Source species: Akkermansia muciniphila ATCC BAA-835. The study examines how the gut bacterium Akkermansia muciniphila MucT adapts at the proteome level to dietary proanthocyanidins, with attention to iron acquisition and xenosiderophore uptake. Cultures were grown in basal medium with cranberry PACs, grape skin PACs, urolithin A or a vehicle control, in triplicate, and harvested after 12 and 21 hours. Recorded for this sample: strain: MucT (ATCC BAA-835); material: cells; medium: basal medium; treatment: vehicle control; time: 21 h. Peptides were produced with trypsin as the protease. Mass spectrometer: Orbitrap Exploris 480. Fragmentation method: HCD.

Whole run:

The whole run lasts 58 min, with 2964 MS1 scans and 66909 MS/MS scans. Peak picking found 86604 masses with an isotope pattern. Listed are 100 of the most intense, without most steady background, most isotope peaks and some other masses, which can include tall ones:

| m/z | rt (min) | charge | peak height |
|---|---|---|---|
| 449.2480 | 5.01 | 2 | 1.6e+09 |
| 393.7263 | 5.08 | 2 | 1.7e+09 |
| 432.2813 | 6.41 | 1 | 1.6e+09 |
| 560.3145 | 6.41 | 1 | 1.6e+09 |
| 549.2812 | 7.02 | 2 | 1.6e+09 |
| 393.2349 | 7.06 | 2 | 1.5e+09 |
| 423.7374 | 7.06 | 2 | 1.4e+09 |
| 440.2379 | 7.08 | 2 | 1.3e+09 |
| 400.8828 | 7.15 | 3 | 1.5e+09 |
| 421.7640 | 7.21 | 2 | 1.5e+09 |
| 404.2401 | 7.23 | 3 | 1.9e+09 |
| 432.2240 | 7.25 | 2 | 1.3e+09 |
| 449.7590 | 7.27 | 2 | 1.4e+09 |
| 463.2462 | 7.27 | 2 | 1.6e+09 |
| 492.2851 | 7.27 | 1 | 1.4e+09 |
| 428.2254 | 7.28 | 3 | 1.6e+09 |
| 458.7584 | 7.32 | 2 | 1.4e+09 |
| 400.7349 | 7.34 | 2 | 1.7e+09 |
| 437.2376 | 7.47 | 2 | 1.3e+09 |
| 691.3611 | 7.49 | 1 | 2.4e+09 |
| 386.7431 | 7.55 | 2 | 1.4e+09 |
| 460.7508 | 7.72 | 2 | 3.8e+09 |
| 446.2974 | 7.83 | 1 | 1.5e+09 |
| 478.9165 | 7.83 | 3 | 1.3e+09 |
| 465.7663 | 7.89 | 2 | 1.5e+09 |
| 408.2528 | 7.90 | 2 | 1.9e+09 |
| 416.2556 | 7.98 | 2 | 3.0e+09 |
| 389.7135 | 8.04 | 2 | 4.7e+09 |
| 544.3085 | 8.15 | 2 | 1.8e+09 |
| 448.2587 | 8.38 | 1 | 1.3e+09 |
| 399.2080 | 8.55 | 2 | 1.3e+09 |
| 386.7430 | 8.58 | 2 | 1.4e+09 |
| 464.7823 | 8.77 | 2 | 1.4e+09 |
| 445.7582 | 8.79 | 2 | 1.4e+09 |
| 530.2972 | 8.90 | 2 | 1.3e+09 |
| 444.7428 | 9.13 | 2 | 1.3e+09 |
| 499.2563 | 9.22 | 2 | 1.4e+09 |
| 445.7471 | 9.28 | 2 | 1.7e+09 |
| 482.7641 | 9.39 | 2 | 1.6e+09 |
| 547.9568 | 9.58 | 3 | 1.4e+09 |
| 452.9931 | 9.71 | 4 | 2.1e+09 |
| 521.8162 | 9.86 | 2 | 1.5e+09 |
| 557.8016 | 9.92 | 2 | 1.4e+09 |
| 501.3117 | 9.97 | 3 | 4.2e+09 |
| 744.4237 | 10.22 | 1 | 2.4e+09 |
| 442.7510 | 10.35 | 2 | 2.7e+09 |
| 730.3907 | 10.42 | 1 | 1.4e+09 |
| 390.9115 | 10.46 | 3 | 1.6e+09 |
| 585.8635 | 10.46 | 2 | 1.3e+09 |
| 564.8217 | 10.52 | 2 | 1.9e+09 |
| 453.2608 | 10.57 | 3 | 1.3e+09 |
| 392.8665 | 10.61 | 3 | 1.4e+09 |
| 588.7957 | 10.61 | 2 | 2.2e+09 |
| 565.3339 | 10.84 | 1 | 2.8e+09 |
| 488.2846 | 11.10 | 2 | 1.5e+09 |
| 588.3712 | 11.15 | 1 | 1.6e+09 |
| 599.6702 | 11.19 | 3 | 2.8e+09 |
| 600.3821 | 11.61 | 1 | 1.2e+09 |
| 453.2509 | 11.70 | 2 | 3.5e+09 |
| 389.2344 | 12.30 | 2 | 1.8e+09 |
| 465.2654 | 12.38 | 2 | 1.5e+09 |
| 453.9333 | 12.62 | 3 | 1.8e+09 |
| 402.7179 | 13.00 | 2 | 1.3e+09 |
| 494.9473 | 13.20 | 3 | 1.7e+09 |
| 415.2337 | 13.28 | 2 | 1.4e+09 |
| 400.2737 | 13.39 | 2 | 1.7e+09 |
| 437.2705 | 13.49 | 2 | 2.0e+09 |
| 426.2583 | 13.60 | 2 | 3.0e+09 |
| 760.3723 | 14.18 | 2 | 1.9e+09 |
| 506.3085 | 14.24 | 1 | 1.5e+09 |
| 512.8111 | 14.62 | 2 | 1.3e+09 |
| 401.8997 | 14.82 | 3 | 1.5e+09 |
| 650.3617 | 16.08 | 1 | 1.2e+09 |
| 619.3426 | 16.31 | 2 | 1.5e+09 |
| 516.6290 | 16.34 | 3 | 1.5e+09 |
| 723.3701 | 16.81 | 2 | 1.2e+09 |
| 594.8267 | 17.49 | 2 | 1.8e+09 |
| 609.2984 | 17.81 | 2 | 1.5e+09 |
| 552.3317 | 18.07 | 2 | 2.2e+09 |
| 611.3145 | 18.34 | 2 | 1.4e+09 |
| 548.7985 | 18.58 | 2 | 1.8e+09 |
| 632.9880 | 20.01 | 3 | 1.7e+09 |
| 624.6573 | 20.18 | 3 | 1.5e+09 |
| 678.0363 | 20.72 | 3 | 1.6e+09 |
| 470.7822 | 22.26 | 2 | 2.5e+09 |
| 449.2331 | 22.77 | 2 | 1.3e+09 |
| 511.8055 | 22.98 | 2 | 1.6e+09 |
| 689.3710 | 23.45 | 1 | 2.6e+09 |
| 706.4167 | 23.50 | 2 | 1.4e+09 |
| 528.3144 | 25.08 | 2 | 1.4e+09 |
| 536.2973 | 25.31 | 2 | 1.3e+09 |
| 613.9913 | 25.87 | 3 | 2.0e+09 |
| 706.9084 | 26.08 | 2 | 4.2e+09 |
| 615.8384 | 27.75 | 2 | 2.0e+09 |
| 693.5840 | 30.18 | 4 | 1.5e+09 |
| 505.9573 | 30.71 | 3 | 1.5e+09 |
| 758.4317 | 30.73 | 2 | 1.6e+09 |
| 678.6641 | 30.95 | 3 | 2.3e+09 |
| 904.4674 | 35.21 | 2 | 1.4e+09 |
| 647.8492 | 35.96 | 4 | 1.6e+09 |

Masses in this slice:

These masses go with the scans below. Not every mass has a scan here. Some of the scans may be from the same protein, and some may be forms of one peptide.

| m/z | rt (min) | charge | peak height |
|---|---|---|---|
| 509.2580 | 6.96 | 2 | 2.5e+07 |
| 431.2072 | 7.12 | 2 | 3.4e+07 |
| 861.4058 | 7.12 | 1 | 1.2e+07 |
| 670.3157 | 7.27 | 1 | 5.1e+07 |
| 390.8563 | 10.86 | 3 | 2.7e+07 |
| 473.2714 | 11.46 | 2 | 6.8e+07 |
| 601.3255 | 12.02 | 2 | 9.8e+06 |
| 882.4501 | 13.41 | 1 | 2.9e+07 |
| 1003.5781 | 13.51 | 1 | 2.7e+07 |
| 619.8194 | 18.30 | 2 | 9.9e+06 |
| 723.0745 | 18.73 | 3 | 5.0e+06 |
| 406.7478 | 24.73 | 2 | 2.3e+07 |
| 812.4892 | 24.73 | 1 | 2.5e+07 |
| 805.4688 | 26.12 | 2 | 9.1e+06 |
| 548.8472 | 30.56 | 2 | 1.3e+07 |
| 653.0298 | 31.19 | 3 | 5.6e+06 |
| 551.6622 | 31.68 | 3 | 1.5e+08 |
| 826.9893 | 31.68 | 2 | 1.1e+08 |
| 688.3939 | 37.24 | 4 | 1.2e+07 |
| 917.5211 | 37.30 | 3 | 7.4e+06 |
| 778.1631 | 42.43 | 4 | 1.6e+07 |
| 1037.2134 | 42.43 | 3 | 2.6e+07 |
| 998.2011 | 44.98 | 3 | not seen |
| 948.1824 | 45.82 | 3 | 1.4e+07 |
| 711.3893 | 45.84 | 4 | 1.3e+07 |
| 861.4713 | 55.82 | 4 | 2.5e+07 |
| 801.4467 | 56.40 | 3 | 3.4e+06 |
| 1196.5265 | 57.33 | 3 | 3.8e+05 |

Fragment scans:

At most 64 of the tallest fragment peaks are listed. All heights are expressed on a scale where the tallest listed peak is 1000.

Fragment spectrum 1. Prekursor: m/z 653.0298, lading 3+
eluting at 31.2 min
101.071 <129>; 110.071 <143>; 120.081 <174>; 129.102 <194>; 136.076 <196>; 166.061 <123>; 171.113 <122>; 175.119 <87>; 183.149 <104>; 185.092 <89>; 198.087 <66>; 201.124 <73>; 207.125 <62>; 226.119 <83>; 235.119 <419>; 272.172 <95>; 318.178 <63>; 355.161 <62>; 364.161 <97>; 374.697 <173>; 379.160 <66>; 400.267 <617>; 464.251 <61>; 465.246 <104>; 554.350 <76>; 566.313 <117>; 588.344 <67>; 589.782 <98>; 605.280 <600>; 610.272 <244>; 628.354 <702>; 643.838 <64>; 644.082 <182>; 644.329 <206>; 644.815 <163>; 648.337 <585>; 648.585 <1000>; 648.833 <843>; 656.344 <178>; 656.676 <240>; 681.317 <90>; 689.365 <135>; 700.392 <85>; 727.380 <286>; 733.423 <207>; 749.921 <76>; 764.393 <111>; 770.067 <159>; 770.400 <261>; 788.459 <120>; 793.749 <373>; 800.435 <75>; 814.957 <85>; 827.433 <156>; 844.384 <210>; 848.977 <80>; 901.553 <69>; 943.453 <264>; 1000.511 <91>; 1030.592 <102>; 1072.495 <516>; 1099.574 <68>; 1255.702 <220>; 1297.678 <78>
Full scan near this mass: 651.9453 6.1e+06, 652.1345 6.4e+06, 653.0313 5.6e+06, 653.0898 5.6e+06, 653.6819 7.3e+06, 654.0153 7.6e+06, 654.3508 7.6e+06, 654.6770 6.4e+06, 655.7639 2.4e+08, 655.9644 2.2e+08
Peptide candidates:
1. IGSAYPLPQELSIEVKGR [0.99]
From: Cell shape-determining protein MreB (mreB, B2UP08)
Peak identities: y11++ (628.354), y11 (1255.702), y13++ (733.423), imm(Y) (136.076), imm(Q) (101.071), b2 (171.113), y7 (788.459), y9 (1030.592), y1 (175.119), y14++ (814.957), y8 (901.553), y5 (588.344)

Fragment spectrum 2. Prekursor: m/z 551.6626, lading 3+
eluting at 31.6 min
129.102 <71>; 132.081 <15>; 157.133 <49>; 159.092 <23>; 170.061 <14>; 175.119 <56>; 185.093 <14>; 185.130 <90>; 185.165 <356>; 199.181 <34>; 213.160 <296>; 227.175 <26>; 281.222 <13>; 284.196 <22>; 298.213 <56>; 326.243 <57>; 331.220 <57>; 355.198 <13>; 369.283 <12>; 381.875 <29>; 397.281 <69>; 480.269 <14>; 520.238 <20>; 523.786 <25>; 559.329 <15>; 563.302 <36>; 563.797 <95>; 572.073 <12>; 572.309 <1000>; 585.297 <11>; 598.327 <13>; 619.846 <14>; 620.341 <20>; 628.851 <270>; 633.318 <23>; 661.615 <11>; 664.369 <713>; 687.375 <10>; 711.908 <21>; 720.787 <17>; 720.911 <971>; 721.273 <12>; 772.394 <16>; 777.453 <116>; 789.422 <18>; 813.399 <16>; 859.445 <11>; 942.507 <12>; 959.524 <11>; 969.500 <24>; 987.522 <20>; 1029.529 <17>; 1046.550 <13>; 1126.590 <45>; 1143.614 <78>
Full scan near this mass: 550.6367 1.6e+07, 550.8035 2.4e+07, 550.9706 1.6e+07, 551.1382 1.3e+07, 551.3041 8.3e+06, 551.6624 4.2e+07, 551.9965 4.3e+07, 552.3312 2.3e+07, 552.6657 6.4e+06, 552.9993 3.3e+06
Peptide candidates:
1. VLIAIPSGITEVERR [0.99]
From: Cell shape-determining protein MreB (mreB, B2UP08)
Peak identities: y10++ (572.309), y13++ (720.911), y12++ (664.369), a2 (185.165), b2 (213.160), y11++ (628.851), y14++ (777.453), y10-NH3++ (563.797), int(IA) (185.130), y10 (1143.614), b4 (397.281), y2 (331.220), b3 (326.243), int(LIA) (298.213), y1 (175.119), int(IA-CO) (157.133), y10-NH3 (1126.590), y10-H2O++ (563.302), int(LI-CO) (199.181), int(LI) (227.175), y9++ (523.786), y13-H2O++ (711.908), y11-NH3++ (620.341), y6 (789.422), y9-NH3 (1029.529), y6-NH3 (772.394), y4 (559.329), y11-H2O++ (619.846), y8++ (480.269), int(PS) (185.093), int(IPSG) (355.198), y9 (1046.550), a4 (369.283), y8-NH3 (942.507), y8 (959.524)

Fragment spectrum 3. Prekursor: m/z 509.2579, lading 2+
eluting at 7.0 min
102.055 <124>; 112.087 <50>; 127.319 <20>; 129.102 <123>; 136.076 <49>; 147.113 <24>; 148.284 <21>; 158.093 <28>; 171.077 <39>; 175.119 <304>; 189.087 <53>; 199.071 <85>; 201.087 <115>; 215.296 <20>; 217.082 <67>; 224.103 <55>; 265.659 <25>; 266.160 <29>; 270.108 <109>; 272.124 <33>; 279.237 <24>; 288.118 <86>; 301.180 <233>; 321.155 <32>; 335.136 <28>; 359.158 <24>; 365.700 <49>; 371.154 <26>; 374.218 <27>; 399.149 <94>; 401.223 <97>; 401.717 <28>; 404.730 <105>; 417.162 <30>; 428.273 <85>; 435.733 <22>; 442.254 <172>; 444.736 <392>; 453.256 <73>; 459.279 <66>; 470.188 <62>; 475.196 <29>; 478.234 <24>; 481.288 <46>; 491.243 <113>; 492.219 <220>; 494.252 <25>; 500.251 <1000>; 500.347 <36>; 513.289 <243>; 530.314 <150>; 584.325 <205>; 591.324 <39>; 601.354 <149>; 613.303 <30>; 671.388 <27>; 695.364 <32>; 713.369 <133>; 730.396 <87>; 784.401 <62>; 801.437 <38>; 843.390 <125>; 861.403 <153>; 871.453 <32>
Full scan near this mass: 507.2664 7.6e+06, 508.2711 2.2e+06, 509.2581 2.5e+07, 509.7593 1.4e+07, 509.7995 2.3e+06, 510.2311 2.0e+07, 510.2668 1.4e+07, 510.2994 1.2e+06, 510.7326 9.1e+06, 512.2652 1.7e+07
Peptide candidates:
1. ESAEAAGARR [0.99]
From: Cell shape-determining protein MreB (mreB, B2UP08)
Peak identities: precursor-H2O++ (500.251), y9++ (444.736), y1 (175.119), y5-NH3 (513.289), y6++ (301.180), y6-NH3 (584.325), y4-NH3 (442.254), y5 (530.314), y6 (601.354), y7-NH3 (713.369), b9 (843.390), a1 (102.055), int(AE) (201.087), b3-H2O (270.108), y8++ (401.223), b4-H2O (399.149), y7 (730.396), b3 (288.118), b2-H2O (199.071), b2 (217.082), y4 (459.279), b5-H2O (470.188), y8-NH3 (784.401), a2 (189.087), imm(R-NH3) (112.087), y7++ (365.700), y8 (801.437), int(AEA) (272.124), b4 (417.162), y1-NH3 (158.093), y5++ (265.659), int(SAEA) (359.158), y9-H2O++ (435.733)

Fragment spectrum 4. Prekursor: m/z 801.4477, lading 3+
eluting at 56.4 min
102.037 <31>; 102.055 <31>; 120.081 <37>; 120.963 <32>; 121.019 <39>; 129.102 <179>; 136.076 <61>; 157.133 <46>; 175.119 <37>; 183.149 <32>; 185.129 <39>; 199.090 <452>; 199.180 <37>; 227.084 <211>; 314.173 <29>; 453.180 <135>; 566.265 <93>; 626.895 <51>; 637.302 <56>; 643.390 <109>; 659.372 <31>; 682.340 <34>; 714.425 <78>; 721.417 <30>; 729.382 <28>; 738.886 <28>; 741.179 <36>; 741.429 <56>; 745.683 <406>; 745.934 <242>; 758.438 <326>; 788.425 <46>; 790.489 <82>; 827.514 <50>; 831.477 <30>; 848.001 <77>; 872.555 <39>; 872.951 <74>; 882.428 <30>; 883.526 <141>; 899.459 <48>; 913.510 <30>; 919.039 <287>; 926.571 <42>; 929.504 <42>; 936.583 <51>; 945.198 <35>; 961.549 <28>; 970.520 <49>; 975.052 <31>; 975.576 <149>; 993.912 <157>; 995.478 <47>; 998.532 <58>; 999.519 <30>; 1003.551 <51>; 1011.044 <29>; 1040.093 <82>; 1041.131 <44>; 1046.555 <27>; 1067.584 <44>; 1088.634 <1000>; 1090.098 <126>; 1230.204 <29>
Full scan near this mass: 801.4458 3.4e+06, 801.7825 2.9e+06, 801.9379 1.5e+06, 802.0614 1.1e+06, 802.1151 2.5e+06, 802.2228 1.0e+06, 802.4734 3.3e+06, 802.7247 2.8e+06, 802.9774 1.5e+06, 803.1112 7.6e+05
Peptide candidates:
1. (+26)-CPPELAADLVDRGIVLAGGGALLR [0.85]
From: Cell shape-determining protein MreB (mreB, B2UP08)
Peak identities: y22++ (1088.634), a2 (199.090), y23+++ (758.438), y19++ (919.039), b2 (227.084), y20++ (975.576), y18++ (883.526), b4 (453.180), y7 (643.390), b5 (566.265), y16++ (790.489), y21++ (1040.093), y8 (714.425), y17++ (848.001), b6 (637.302), y13++ (626.895), y9 (827.514), int(LA-CO) (157.133), b15++ (788.425), y10 (926.571), int(LA) (185.129), y1 (175.119), b13++ (682.340), a1 (102.037), imm(E) (102.055), int(ELA) (314.173), b14++ (738.886)

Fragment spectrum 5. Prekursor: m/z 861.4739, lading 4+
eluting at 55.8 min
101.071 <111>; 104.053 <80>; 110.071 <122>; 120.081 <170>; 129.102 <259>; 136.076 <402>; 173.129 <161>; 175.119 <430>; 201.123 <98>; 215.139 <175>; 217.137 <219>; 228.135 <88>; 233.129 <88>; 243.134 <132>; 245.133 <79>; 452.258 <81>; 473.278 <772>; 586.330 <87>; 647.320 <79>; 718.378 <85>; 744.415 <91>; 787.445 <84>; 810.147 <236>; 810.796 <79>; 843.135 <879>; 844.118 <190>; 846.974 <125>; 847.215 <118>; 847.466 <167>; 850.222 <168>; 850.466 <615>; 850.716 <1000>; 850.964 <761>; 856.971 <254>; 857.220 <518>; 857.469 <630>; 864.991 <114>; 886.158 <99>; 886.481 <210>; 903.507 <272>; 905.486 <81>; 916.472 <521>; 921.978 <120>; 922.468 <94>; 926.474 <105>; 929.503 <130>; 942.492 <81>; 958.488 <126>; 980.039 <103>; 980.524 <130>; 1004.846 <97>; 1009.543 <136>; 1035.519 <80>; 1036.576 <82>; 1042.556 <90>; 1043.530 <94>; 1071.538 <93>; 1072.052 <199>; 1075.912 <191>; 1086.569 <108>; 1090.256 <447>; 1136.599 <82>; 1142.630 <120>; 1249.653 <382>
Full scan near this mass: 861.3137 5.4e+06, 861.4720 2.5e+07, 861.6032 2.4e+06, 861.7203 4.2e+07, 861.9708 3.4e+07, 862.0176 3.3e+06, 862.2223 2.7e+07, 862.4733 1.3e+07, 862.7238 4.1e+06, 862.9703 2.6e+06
Peptide candidates:
1. TVTIRSEEVREALTEQLNTIVDAVRTTLER [0.90]
From: Cell shape-determining protein MreB (mreB, B2UP08)
Peak identities: y22+++ (843.135), y8++ (473.278), y7-NH3 (857.469), b8 (916.472), precursor-NH3++++ (857.220), b29+++ (1090.256), y1 (175.119), b22++ (1249.653), precursor-H2O++++ (856.971), int(TI) (215.139), a2 (173.129), b27+++ (1009.543), int(LE) (243.134), y16++ (929.503), b16++ (921.978), b20++ (1142.630), y15++ (864.991), imm(Q) (101.071), y17++ (980.039), y23+++ (886.158), b2 (201.123), y9-NH3 (1043.530), y13++ (744.415), y9-H2O (1042.556), int(LN) (228.135), b10++ (586.330), b7 (787.445), y18++ (1036.576), y20++ (1136.599)

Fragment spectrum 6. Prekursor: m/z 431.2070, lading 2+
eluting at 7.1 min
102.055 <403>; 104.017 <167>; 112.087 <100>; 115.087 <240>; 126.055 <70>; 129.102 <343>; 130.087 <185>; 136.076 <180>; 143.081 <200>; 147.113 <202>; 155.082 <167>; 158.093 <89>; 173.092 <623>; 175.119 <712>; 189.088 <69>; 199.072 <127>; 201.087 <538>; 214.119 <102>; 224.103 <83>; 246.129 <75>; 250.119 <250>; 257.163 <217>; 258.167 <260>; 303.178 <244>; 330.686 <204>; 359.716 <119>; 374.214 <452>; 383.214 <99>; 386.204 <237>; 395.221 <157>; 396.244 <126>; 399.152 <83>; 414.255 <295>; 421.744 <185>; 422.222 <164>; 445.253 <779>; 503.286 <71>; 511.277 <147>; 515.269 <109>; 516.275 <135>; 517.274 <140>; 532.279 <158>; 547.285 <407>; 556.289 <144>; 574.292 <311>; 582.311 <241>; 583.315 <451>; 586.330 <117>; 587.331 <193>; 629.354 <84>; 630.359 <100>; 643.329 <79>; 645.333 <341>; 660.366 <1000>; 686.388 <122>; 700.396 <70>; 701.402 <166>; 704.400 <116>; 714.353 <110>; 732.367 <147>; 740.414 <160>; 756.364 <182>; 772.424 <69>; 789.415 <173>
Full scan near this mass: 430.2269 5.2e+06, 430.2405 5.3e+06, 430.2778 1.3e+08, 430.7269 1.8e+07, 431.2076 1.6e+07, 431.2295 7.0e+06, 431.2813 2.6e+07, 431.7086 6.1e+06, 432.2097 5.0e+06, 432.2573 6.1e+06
Against scan 3, the neutral mass is about 156.10 Da lighter. The peaks in common include scan 3's y1. Shifted by that mass: that scan's y4 to 303.178 (y3 here), y5 to 374.214 (y4 here), y6 to 445.253 (y5 here), y7 to 574.292 (y6 here), y8 to 645.333 (y7 here).
Peptide candidates:
1. ESAEAAGAR [0.99]
From: Cell shape-determining protein MreB (mreB, B2UP08)
Peak identities: y5 (445.253), y1 (175.119), y4 (374.214), a1 (102.055), y7 (645.333), y6 (574.292), y3 (303.178), y8 (732.367), y6-H2O (556.289), b2-H2O (199.072), y8-H2O (714.353), imm(R-NH3) (112.087), y1-NH3 (158.093), b4-H2O (399.152), a2 (189.088)

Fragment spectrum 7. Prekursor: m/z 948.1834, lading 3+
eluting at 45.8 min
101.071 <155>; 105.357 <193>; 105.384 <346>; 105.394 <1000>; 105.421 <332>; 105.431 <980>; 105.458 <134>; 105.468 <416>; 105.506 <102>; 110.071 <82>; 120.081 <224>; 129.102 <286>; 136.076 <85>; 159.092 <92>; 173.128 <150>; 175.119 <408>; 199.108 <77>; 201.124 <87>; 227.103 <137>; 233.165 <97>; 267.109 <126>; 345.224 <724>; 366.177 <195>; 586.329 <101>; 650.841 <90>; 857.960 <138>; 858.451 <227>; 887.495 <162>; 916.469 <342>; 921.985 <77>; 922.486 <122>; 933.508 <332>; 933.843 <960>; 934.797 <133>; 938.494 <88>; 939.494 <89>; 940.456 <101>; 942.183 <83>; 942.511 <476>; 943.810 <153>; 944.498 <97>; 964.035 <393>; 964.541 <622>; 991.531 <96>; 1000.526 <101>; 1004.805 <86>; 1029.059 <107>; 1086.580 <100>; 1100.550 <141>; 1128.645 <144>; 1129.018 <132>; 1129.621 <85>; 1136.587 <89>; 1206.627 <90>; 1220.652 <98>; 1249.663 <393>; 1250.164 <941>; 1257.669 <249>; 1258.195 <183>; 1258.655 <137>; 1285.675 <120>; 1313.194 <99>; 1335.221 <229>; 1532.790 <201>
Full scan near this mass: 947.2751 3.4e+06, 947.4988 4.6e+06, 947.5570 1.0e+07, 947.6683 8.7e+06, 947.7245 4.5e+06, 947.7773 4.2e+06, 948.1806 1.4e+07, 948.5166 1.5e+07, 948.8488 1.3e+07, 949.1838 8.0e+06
Relative to scan 5, this peptide measures about 600.34 Da lighter. Recurring here: that scan's b2, b8, b10++, b16++, b22++ and y1.
Peptide candidates:
1. TVTIRSEEVREALTEQLNTIVDAVR [0.90]
From: Cell shape-determining protein MreB (mreB, B2UP08)
Peak identities: b22++ isotope (1250.164), y3 (345.224), y17++ isotope (964.541), precursor-NH3+++ (942.511), y1 (175.119), y17++ (964.035), b22++ (1249.663), b8 (916.469), y11 (1257.669), y8 (887.495), imm(Q) (101.071), a2 (173.128), y10 (1128.645), b15++ (857.960), b16++ isotope (922.486), b10++ (586.329), y23-NH3++ (1313.194), b11++ (650.841), y20++ (1136.587), b2 (201.124), precursor-H2O+++ (942.183), b16++ (921.985)

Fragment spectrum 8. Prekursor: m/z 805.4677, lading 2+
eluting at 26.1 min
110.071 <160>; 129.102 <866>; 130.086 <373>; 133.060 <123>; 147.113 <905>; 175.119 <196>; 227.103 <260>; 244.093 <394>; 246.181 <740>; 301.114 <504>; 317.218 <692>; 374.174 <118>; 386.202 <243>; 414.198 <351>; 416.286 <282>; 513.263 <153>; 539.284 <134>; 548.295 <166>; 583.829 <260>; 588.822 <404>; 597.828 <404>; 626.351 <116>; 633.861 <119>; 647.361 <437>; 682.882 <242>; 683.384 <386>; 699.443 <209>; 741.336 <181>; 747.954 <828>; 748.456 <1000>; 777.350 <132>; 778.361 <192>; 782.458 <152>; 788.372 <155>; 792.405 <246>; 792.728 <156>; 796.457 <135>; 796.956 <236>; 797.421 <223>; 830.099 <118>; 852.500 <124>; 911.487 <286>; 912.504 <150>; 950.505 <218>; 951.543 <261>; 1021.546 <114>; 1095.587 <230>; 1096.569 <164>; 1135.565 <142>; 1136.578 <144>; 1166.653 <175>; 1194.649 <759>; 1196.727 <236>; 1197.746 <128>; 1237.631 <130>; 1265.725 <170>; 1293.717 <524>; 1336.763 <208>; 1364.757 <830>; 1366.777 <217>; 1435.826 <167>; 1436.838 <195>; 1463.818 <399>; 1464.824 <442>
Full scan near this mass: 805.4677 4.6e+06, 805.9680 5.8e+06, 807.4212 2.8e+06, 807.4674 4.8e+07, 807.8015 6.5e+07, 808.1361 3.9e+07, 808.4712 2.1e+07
Peptide candidates:
1. DQGIVLREPSVVAVK [0.99]
From: Cell shape-determining protein MreB (mreB, B2UP08)
Peak identities: y14++ isotope (748.456), y1 (147.113), y1-H2O (129.102), b13 (1364.757), y14++ (747.954), b11 (1194.649), y2 (246.181), y3 (317.218), b12 (1293.717), b3 (301.114), b14 isotope (1464.824), b12++ (647.361), b11++ (597.828), b11-H2O++ (588.822), b14 (1463.818), b2 (244.093), b13++ isotope (683.384), y1-NH3 (130.086), b4 (414.198), b8 (911.487), y4 (416.286), int(EP) (227.103), a4 (386.202), b13++ (682.882), precursor-NH3++ (796.956), y11 (1196.727), b10 (1095.587), y7 (699.443), a13 (1336.763), a14 isotope (1436.838), a11 (1166.653), a12 (1265.725), a14 (1435.826), b10++ (548.295), b5 (513.263), b7 (782.458), precursor-H2O++ (796.457), b10-H2O++ (539.284), b6 (626.351)

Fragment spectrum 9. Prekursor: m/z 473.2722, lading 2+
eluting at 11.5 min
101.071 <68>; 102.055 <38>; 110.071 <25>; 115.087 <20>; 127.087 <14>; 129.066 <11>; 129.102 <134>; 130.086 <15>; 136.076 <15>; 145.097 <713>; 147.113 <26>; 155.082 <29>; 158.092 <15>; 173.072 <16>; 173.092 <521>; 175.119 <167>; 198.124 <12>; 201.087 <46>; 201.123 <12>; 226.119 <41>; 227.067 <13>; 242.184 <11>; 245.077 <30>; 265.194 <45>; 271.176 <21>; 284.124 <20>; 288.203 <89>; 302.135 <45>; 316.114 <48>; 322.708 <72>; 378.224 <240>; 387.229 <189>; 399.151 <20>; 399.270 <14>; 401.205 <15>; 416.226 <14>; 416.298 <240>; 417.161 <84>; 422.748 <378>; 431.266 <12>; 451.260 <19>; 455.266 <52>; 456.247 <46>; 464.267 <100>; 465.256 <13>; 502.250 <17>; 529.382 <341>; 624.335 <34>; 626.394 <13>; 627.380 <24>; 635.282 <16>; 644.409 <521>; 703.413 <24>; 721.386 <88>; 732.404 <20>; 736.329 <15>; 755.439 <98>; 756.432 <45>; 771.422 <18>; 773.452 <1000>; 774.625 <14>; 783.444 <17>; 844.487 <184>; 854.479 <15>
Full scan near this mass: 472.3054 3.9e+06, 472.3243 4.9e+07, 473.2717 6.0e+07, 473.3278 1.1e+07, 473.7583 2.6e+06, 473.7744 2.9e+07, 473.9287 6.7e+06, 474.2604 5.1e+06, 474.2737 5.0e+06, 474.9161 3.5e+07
Peptide candidates:
1. TAEDIKIR [0.85]
2. TAEDLKLR [0.10]
From: Cell shape-determining protein MreB (mreB, B2UP08)
Peak identities, taking the likeliest candidate: y6 (773.452), a2 (145.097), b2 (173.092), y5 (644.409), y7++ (422.748), y4 (529.382), y3 (416.298), y6-H2O++ (378.224), y6++ (387.229), y7 (844.487), y1 (175.119), precursor-H2O++ (464.267), y6-H2O (755.439), y2 (288.203), b4 (417.161), y5++ (322.708), int(AED) (316.114), int(AE) (201.087), b3 (302.135), y4++ (265.194), y6-NH3 (756.432), imm(E) (102.055), int(ED) (245.077), b2-H2O (155.082), y5-NH3 (627.380), y2-NH3 (271.176), b4-H2O (399.151), b3-H2O (284.124), b7 (771.422), y1-NH3 (158.092), y3-NH3 (399.270), y5-H2O (626.394), int(ED-H2O) (227.067), int(IK) (242.184)

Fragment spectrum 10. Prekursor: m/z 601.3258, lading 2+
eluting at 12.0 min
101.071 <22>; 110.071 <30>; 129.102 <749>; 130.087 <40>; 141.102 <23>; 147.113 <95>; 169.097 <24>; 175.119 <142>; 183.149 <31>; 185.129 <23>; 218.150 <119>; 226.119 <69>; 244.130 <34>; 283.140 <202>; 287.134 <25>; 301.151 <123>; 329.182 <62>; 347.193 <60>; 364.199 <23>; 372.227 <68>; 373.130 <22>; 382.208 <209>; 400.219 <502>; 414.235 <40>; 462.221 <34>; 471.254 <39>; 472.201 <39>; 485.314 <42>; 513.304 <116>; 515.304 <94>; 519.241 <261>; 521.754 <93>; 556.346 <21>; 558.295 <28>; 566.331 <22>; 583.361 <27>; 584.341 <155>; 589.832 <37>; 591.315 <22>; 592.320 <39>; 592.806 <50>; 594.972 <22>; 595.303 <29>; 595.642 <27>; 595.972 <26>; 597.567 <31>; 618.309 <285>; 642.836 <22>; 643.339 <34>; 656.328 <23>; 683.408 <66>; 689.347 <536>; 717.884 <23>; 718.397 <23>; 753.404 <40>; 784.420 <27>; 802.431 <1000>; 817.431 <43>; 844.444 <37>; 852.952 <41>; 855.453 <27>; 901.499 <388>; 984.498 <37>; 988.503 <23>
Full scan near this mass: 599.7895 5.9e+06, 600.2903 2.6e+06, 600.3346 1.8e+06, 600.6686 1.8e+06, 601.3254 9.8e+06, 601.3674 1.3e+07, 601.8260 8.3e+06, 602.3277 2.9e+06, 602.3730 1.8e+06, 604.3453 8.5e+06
Peptide candidates:
1. GDKVLAVGDEAK [0.99]
From: Cell shape-determining protein MreB (mreB, B2UP08)
Peak identities: y8 (802.431), y1-H2O (129.102), y7 (689.347), b4 (400.219), y9 (901.499), y6 (618.309), y5 (519.241), b4-H2O (382.208), b3-H2O (283.140), b6 (584.341), b3 (301.151), y2 (218.150), b5 (513.304), y1 (147.113), y10++ (515.304), a4 (372.227), b7 (683.408), y3-H2O (329.182), y3 (347.193), precursor-NH3++ (592.806), y1-NH3 (130.087), precursor-H2O++ (592.320), b10 (984.498), int(DK) (244.130), y4 (462.221), y8-H2O (784.420), b9 (855.453), int(LA) (185.129), b6-H2O (566.331), a6 (556.346)

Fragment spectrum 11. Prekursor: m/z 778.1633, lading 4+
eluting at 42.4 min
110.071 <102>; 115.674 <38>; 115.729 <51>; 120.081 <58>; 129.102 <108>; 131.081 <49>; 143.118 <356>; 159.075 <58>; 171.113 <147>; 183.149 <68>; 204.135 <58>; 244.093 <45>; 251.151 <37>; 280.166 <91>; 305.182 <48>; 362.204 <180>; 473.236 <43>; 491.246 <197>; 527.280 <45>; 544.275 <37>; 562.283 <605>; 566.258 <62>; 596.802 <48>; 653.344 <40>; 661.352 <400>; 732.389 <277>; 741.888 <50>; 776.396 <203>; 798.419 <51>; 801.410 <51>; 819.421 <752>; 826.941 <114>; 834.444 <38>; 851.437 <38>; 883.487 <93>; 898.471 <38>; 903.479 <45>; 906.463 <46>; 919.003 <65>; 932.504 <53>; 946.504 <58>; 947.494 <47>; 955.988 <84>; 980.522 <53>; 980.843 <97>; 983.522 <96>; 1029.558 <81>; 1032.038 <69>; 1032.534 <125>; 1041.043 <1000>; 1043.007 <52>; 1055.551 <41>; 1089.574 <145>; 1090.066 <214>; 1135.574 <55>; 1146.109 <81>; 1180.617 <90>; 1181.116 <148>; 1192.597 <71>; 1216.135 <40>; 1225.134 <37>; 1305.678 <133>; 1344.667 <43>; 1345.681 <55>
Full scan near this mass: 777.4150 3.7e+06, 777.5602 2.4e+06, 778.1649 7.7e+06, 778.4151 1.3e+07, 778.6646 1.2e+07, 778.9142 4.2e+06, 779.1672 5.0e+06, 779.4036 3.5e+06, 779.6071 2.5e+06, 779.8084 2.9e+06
Peptide candidates:
1. GLDQLLHEQTGLPIHIAEDPLSAVAEGTGK [0.99]
From: Cell shape-determining protein MreB (mreB, B2UP08)
Peak identities: b19++ (1041.043), y9 (819.421), y6 (562.283), y7 (661.352), a2 (143.118), y8 (732.389), y5 (491.246), y4 (362.204), b22-NH3++ (1181.116), b2 (171.113), b12 (1305.678), b19-NH3++ (1032.534), b15++ (826.941), y1-H2O (129.102), imm(H) (110.071), b18++ (983.522), b16++ (883.487), b22-H2O++ (1180.617), b21++ (1146.109), y11 (1029.558), b11 (1192.597), b19-H2O++ (1032.038), b17++ (919.003), y2 (204.135), int(TG) (159.075), y14 isotope (1345.681), b10 (1135.574), y10 (932.504), y9-H2O (801.410), int(TG-CO) (131.081), b11++ (596.802), y3 (305.182), b8 (906.463), b5 (527.280), int(DQ) (244.093), y14 (1344.667), y5-H2O (473.236), b23-H2O++ (1216.135), b12++ (653.344), b23++ (1225.134), y6-H2O (544.275), int(LH) (251.151)

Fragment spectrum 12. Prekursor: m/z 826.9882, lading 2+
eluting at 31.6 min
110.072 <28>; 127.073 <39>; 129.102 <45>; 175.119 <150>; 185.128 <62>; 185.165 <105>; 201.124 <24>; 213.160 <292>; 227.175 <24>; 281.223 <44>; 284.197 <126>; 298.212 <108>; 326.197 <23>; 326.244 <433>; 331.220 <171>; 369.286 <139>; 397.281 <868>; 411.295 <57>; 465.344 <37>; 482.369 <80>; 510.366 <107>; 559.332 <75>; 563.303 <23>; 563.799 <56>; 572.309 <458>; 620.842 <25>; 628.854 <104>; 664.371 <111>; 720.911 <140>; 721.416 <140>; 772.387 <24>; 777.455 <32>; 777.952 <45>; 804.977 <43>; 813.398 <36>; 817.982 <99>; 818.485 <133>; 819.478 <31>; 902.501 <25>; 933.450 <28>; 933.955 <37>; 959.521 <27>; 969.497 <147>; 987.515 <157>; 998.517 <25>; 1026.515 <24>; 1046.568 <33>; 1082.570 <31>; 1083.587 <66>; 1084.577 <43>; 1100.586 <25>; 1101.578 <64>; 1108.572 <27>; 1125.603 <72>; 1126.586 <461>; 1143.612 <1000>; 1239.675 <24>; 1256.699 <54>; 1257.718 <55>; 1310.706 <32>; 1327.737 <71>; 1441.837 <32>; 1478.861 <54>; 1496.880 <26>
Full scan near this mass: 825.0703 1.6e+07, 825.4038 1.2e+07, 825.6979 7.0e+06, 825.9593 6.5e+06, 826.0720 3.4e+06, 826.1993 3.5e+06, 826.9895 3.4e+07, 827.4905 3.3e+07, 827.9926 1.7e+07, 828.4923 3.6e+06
The same neutral mass as scan 2, at another charge and at about the same time. Shared peaks include that scan's y8, y9, y10, y10++, y11++, y12++, y13++ and y14++.
Peptide candidates:
1. VLIAIPSGITEVERR [0.99]
From: Cell shape-determining protein MreB (mreB, B2UP08)
Peak identities: y10 (1143.612), b4 (397.281), y10-NH3 (1126.586), y10++ (572.309), b3 (326.244), b2 (213.160), y2 (331.220), y1 (175.119), y13++ (720.911), y13++ isotope (721.416), a4 (369.286), precursor-H2O++ isotope (818.485), y12++ (664.371), int(LIA) (298.212), b5 (510.366), a2 (185.165), y11++ (628.854), precursor-H2O++ (817.982), a5 (482.369), y4 (559.332), y10-H2O (1125.603), y12 (1327.737), int(IA) (185.128), int(LIAI) (411.295), y10-NH3++ (563.799), y11 (1256.699), b14 (1478.861), y14++ isotope (777.952), y9 (1046.568), y12-NH3 (1310.706), y14++ (777.455), y8 (959.521), y7 (902.501), int(LI) (227.175), y11-NH3 (1239.675), y10-H2O++ (563.303)

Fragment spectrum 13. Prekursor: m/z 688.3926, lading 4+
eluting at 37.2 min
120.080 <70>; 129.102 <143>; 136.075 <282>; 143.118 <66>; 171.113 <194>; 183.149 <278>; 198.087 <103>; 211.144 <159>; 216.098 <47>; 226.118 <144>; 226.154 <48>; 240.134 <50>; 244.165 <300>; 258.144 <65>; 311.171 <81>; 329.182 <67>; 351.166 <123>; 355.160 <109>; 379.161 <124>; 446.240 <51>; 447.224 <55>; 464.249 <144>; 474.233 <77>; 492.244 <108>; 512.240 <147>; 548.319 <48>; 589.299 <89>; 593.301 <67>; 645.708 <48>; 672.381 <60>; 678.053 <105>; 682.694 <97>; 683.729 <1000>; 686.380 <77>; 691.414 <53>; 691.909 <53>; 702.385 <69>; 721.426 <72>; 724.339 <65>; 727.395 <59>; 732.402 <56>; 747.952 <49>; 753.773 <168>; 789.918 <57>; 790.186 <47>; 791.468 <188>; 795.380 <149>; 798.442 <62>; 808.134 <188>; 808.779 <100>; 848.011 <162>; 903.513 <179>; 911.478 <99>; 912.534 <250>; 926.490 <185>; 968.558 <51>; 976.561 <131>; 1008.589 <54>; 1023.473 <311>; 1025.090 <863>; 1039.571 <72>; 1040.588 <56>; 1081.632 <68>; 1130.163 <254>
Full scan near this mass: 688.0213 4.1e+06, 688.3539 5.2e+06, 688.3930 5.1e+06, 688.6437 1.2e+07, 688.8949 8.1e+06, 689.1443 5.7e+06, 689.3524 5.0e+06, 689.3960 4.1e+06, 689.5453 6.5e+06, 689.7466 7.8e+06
Relative to scan 1, this peptide measures about 793.47 Da heavier. Recurring here: that scan's b2. Moved by the same mass, divided by the ion's charge: scan 1's y11++ to 1025.090 (y19++ here), y13++ to 1130.163 (y21++ here).
Peptide candidates:
1. IGSAYPLPQELSIEVKGRDLVAGLPK [0.99]
From: Cell shape-determining protein MreB (mreB, B2UP08)
Peak identities: y19+++ (683.729), y19++ (1025.090), y2 (244.165), imm(Y) (136.075), int(PL-CO) (183.149), y21++ (1130.163), y17++ (912.534), b2 (171.113), y15++ (791.468), y22+++ (808.134), y21+++ (753.773), y16++ (848.011), int(PL) (211.144), int(PQ) (226.118), a5 (464.249), y1-H2O (129.102), y18++ (976.561), int(GSAY) (379.161), int(PQE) (355.160), b5 (492.244), int(GSA-H2O) (198.087), b6 (589.299), b4-H2O (311.171), b5-H2O (474.233), y20+++ (721.426), b7 (702.385), y20++ (1081.632), b4 (329.182), a2 (143.118), b3 (258.144), y10-NH3 (1008.589), y13++ isotope (691.909), y13++ (691.414), b3-H2O (240.134), y14++ (747.952), y2-H2O (226.154), int(GSA) (216.098)

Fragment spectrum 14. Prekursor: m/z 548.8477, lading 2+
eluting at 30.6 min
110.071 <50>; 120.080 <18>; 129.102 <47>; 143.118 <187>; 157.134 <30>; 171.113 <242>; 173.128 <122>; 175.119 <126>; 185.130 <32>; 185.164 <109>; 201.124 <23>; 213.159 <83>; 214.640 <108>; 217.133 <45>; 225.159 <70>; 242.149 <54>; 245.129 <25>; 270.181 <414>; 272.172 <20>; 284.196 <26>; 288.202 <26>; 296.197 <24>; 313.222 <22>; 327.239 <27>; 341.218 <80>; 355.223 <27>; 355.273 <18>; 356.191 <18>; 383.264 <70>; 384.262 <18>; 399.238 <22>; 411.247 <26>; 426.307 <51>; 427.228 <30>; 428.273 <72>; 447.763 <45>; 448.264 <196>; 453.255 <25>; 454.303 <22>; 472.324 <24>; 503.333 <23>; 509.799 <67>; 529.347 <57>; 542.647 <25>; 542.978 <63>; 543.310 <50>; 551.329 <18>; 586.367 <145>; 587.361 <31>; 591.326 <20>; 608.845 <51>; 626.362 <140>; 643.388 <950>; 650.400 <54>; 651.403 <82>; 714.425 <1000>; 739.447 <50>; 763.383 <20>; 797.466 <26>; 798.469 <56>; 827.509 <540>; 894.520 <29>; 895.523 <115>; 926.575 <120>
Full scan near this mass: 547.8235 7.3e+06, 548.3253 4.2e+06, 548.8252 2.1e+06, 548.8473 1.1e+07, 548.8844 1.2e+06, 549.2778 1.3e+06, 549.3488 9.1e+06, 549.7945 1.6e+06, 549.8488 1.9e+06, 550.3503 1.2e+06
Relative to scan 4, this peptide measures about 1305.64 Da lighter. Recurring here: scan 4's y1, y7, y8, y9 and y10.
Peptide candidates:
1. GIVLAGGGALLR [0.99]
From: Cell shape-determining protein MreB (mreB, B2UP08)
Peak identities: y8 (714.425), y7 (643.388), y9 (827.509), b3 (270.181), b2 (171.113), a2 (143.118), y6 (586.367), y7-NH3 (626.362), y1 (175.119), y10 (926.575), int(IV-CO) (185.164), int(IV) (213.159), int(VLAG) (341.218), b4 (383.264), y5 (529.347), int(LAG) (242.149), a5 (426.307), int(LA) (185.130), int(LA-CO) (157.134), int(VLA) (284.196), y2 (288.202), y4 (472.324), b5 (454.303), a4 (355.273), y3-NH3 (384.262)

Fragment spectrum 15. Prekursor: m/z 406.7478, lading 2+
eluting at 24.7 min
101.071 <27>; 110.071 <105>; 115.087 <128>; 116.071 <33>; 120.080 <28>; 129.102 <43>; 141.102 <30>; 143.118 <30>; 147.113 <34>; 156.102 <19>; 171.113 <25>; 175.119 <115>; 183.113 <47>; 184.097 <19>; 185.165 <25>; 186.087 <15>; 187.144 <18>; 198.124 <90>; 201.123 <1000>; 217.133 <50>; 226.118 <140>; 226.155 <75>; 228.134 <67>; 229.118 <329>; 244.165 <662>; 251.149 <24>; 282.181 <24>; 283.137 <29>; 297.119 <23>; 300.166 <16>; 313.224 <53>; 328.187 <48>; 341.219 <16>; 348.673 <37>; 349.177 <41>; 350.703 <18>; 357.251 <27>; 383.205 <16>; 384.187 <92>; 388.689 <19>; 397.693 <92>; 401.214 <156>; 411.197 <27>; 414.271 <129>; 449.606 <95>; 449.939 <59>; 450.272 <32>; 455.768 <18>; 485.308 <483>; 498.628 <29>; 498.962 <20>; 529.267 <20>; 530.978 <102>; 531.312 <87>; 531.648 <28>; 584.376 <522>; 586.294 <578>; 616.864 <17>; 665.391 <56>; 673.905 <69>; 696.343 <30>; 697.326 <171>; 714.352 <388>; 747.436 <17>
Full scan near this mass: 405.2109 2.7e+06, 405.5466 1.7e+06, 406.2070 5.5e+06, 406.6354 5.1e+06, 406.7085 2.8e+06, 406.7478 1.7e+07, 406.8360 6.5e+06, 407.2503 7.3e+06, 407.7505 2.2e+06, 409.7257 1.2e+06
Peptide candidates:
1. DLVAGLPK [0.99]
From: Cell shape-determining protein MreB (mreB, B2UP08)
Peak identities: a2 (201.123), y2 (244.165), y6 (584.376), y5 (485.308), b2 (229.118), y4 (414.271), y2-H2O (226.155), int(VAG) (228.134), b3 (328.187), y1-H2O (129.102), y1 (147.113), int(VA-CO) (143.118), y3 (357.251), int(VA) (171.113), int(LVAG) (341.219)

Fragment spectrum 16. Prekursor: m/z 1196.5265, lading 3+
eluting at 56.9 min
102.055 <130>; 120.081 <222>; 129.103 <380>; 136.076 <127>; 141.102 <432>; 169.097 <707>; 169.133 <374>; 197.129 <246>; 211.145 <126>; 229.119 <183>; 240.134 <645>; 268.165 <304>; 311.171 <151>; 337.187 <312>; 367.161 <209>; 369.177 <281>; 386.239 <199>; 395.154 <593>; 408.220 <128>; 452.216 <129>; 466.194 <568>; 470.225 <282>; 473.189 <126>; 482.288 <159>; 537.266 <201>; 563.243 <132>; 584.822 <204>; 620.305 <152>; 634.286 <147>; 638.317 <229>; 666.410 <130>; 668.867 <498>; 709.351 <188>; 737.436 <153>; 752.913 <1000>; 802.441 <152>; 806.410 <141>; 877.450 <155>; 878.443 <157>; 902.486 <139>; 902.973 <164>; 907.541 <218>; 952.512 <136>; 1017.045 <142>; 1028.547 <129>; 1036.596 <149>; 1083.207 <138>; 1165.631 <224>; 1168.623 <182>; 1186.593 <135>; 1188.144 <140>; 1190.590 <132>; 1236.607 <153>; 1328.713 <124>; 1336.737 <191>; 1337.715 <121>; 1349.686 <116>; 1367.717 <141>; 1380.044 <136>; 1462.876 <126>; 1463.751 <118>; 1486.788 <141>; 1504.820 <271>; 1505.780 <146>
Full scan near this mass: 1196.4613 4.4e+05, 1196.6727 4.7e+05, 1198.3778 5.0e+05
Peptide candidates: no peptide assigned

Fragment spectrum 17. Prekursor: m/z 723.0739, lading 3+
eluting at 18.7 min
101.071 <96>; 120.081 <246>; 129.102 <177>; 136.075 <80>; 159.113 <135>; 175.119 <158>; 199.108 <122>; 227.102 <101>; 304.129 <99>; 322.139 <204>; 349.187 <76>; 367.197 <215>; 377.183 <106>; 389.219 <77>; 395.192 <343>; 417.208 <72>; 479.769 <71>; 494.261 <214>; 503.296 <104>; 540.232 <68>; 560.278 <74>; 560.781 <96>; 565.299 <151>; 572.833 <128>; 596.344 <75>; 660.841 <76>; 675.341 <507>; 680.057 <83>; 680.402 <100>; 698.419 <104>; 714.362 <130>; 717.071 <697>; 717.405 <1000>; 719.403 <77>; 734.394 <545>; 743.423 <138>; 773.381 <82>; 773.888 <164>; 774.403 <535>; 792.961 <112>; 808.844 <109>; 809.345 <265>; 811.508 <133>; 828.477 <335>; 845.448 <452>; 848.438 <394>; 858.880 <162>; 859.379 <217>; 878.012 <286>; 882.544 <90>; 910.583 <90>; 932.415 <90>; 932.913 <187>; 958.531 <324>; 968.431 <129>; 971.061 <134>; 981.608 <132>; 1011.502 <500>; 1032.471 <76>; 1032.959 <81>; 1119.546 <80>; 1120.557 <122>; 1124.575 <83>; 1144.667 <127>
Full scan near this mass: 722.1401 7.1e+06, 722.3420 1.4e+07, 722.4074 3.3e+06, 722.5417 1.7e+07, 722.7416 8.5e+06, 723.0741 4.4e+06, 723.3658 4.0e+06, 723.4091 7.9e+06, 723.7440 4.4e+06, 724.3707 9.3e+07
Peptide candidates:
1. EPSVVAVKGDKVLAVGDEAKR [0.99]
From: Cell shape-determining protein MreB (mreB, B2UP08)
Peak identities: precursor-NH3+++ (717.405), precursor-H2O+++ (717.071), y7 (774.403), y6 (675.341), y8 (845.448), b4-H2O (395.192), y16++ (828.477), y9 (958.531), y17++ (878.012), b5-H2O (494.261), y1 (175.119), b6-H2O (565.299), y14++ (743.423), y19++ (971.061), a2 (199.108), y15++ (792.961), y4 (503.296), b2 (227.102), y20+++ (680.057), b12-H2O++ (596.344), y9++ (479.769)

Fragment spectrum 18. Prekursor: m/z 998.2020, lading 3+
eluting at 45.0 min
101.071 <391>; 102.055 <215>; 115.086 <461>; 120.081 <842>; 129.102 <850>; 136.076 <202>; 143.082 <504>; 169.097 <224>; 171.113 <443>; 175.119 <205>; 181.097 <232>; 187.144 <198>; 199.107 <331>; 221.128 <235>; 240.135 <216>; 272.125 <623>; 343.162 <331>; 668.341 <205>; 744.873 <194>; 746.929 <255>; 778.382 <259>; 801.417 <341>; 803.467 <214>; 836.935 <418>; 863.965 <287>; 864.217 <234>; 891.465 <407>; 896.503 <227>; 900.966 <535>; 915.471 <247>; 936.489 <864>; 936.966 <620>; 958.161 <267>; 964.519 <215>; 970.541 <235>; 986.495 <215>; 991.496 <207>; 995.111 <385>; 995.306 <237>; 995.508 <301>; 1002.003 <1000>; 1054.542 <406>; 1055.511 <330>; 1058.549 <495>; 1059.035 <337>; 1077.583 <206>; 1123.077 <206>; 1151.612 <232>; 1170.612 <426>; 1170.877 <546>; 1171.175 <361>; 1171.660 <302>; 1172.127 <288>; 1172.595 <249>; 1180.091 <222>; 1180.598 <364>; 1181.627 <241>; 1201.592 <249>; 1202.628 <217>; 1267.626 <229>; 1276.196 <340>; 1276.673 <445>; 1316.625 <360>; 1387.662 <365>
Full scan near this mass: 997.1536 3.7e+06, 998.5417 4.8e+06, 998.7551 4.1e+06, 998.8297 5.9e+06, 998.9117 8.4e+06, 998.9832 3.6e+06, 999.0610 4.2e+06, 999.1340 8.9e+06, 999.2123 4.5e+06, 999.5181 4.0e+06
Peptide candidates:
1. TPGSVTAIRPLKDGVIADFYITEEMLR [0.90]
From: Cell shape-determining protein MreB (mreB, B2UP08)
Peak identities: imm(F) (120.081), int(DGV) (272.125), a2 (171.113), y7 (891.465), y8 (1054.542), y11 (1387.662), y10 (1316.625), y22++ (1276.196), b2 (199.107), b4 (343.162), y6 (778.382), b15++ (746.929), y9 (1201.592), y20-NH3++ (1181.627), b2-H2O (181.097), b18++ (896.503), imm(E) (102.055), y26+++ (964.519), b16++ (803.467), y1 (175.119), imm(Y) (136.076)

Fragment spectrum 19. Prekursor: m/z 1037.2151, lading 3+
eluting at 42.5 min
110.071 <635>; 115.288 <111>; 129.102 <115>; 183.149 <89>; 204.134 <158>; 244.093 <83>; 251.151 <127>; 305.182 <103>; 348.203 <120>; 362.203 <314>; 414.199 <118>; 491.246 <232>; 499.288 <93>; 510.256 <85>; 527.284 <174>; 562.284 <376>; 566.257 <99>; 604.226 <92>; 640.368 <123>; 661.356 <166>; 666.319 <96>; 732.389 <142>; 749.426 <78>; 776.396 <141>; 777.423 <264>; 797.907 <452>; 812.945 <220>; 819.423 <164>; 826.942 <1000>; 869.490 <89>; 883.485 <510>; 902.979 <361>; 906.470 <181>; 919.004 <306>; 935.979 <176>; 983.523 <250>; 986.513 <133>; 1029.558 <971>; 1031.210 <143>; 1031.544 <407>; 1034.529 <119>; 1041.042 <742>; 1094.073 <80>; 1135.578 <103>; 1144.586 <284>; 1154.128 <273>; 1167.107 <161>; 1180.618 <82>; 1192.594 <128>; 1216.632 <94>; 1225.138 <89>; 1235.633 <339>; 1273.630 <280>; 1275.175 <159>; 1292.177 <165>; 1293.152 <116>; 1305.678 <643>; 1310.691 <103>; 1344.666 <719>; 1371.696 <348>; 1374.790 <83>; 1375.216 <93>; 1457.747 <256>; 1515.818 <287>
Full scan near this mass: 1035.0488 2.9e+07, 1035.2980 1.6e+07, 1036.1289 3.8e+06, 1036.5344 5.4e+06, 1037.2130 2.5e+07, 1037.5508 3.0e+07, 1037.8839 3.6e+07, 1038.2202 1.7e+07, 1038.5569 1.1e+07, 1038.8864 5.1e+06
The same neutral mass as scan 11, in a different charge state and at about the same time. The peaks in common include scan 11's y4, y5, y6, y7, y8, y9, y11 and y14.
Peptide candidates:
1. GLDQLLHEQTGLPIHIAEDPLSAVAEGTGK [0.99]
From: Cell shape-determining protein MreB (mreB, B2UP08)
Peak identities: b15++ (826.942), y11 (1029.558), b19++ (1041.042), y14 (1344.666), b12 (1305.678), imm(H) (110.071), b16++ (883.485), y16++ (797.907), precursor-NH3+++ (1031.544), y6 (562.284), y18++ (902.979), y24++ (1235.633), y4 (362.203), b17++ (919.004), b14 (1515.818), y12 (1144.586), y13 (1273.630), b7 (777.423), y15 (1457.747), b18++ (983.523), y5 (491.246), b8 (906.470), b5 (527.284), y7 (661.356), y25++ (1292.177), y9 (819.423), y23++ (1167.107), y2 (204.134), precursor-H2O+++ (1031.210), y8 (732.389), b11 (1192.594), int(LH) (251.151), b6 (640.368), int(PIH) (348.203), b9 (1034.529), b4 (414.199), y1-H2O (129.102), y3 (305.182), b10 (1135.578), b23-NH3++ (1216.632), a5 (499.288), b23++ (1225.138), b5-NH3 (510.256), int(DQ) (244.093), b22-H2O++ (1180.618), y22-NH3++ (1094.073)

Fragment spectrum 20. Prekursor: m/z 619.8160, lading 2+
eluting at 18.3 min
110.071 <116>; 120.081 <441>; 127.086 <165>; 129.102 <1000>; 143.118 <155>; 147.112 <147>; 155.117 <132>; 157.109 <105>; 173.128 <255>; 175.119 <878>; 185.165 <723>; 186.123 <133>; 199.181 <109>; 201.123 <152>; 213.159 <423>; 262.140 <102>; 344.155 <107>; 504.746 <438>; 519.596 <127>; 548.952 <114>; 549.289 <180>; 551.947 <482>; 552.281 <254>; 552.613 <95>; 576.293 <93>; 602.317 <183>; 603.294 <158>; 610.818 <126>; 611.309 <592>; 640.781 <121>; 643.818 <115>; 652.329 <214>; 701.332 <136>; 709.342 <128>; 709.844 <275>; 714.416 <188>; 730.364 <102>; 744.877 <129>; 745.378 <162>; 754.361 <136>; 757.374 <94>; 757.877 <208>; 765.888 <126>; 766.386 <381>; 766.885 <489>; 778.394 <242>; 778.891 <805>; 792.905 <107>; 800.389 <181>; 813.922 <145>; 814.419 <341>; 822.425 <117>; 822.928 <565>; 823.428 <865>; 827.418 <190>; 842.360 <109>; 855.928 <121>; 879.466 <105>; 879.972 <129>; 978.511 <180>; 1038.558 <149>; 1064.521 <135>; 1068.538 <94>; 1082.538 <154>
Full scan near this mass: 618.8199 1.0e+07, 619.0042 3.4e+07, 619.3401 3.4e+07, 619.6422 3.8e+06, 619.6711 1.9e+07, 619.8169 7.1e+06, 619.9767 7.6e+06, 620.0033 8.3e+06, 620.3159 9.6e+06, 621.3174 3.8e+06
Peptide candidates:
1. RTYNLMVGER [0.60]
From: Cell shape-determining protein MreB (mreB, B2UP08), if the peptide is right
Peak identities: y1 (175.119), precursor-NH3++ (611.309), y9 (1082.538), b9 (1064.521), precursor-H2O++ (610.818), y3-NH3 (344.155), y1-H2O (157.109)

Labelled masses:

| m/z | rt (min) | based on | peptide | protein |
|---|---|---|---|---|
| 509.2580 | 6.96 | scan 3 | ESAEAAGARR | mreB |
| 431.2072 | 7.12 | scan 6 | ESAEAAGAR | mreB |
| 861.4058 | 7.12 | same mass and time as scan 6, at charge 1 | ESAEAAGAR | mreB |
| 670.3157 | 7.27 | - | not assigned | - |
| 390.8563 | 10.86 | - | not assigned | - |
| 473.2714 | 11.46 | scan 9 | TAEDIKIR | mreB |
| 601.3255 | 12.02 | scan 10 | GDKVLAVGDEAK | mreB |
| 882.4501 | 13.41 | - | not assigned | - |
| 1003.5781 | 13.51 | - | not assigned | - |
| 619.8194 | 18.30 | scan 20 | RTYNLMVGER (uncertain) | mreB, if the peptide is right |
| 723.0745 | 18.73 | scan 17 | EPSVVAVKGDKVLAVGDEAKR | mreB |
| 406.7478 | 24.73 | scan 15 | DLVAGLPK | mreB |
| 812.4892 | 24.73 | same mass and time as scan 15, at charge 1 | DLVAGLPK | mreB |
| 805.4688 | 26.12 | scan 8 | DQGIVLREPSVVAVK | mreB |
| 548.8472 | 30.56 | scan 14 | GIVLAGGGALLR | mreB |
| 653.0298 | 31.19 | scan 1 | IGSAYPLPQELSIEVKGR | mreB |
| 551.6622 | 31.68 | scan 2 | VLIAIPSGITEVERR | mreB |
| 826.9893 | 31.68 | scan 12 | VLIAIPSGITEVERR | mreB |
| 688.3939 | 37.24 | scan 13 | IGSAYPLPQELSIEVKGRDLVAGLPK | mreB |
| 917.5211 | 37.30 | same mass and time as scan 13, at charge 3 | IGSAYPLPQELSIEVKGRDLVAGLPK | mreB |
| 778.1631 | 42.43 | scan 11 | GLDQLLHEQTGLPIHIAEDPLSAVAEGTGK | mreB |
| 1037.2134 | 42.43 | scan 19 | GLDQLLHEQTGLPIHIAEDPLSAVAEGTGK | mreB |
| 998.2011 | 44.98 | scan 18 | TPGSVTAIRPLKDGVIADFYITEEMLR | mreB |
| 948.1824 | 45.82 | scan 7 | TVTIRSEEVREALTEQLNTIVDAVR | mreB |
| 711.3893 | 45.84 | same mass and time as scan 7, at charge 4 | TVTIRSEEVREALTEQLNTIVDAVR | mreB |
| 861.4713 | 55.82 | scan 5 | TVTIRSEEVREALTEQLNTIVDAVRTTLER | mreB |
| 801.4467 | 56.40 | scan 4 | (+26)-CPPELAADLVDRGIVLAGGGALLR | mreB |
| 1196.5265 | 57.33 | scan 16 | not assigned | - |

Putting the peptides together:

- Scans 1, 2, 3, 4, 5, 6, 7, 8, 9, 10, 11, 12, 13, 14, 15, 17, 18 and 19: 16 peptides of Cell shape-determining protein MreB (mreB, B2UP08). These scans cover residues 31-58, 63-89, 106-120, 124-133 and 210-327 of its 343 residues. Scan 20 may belong here too.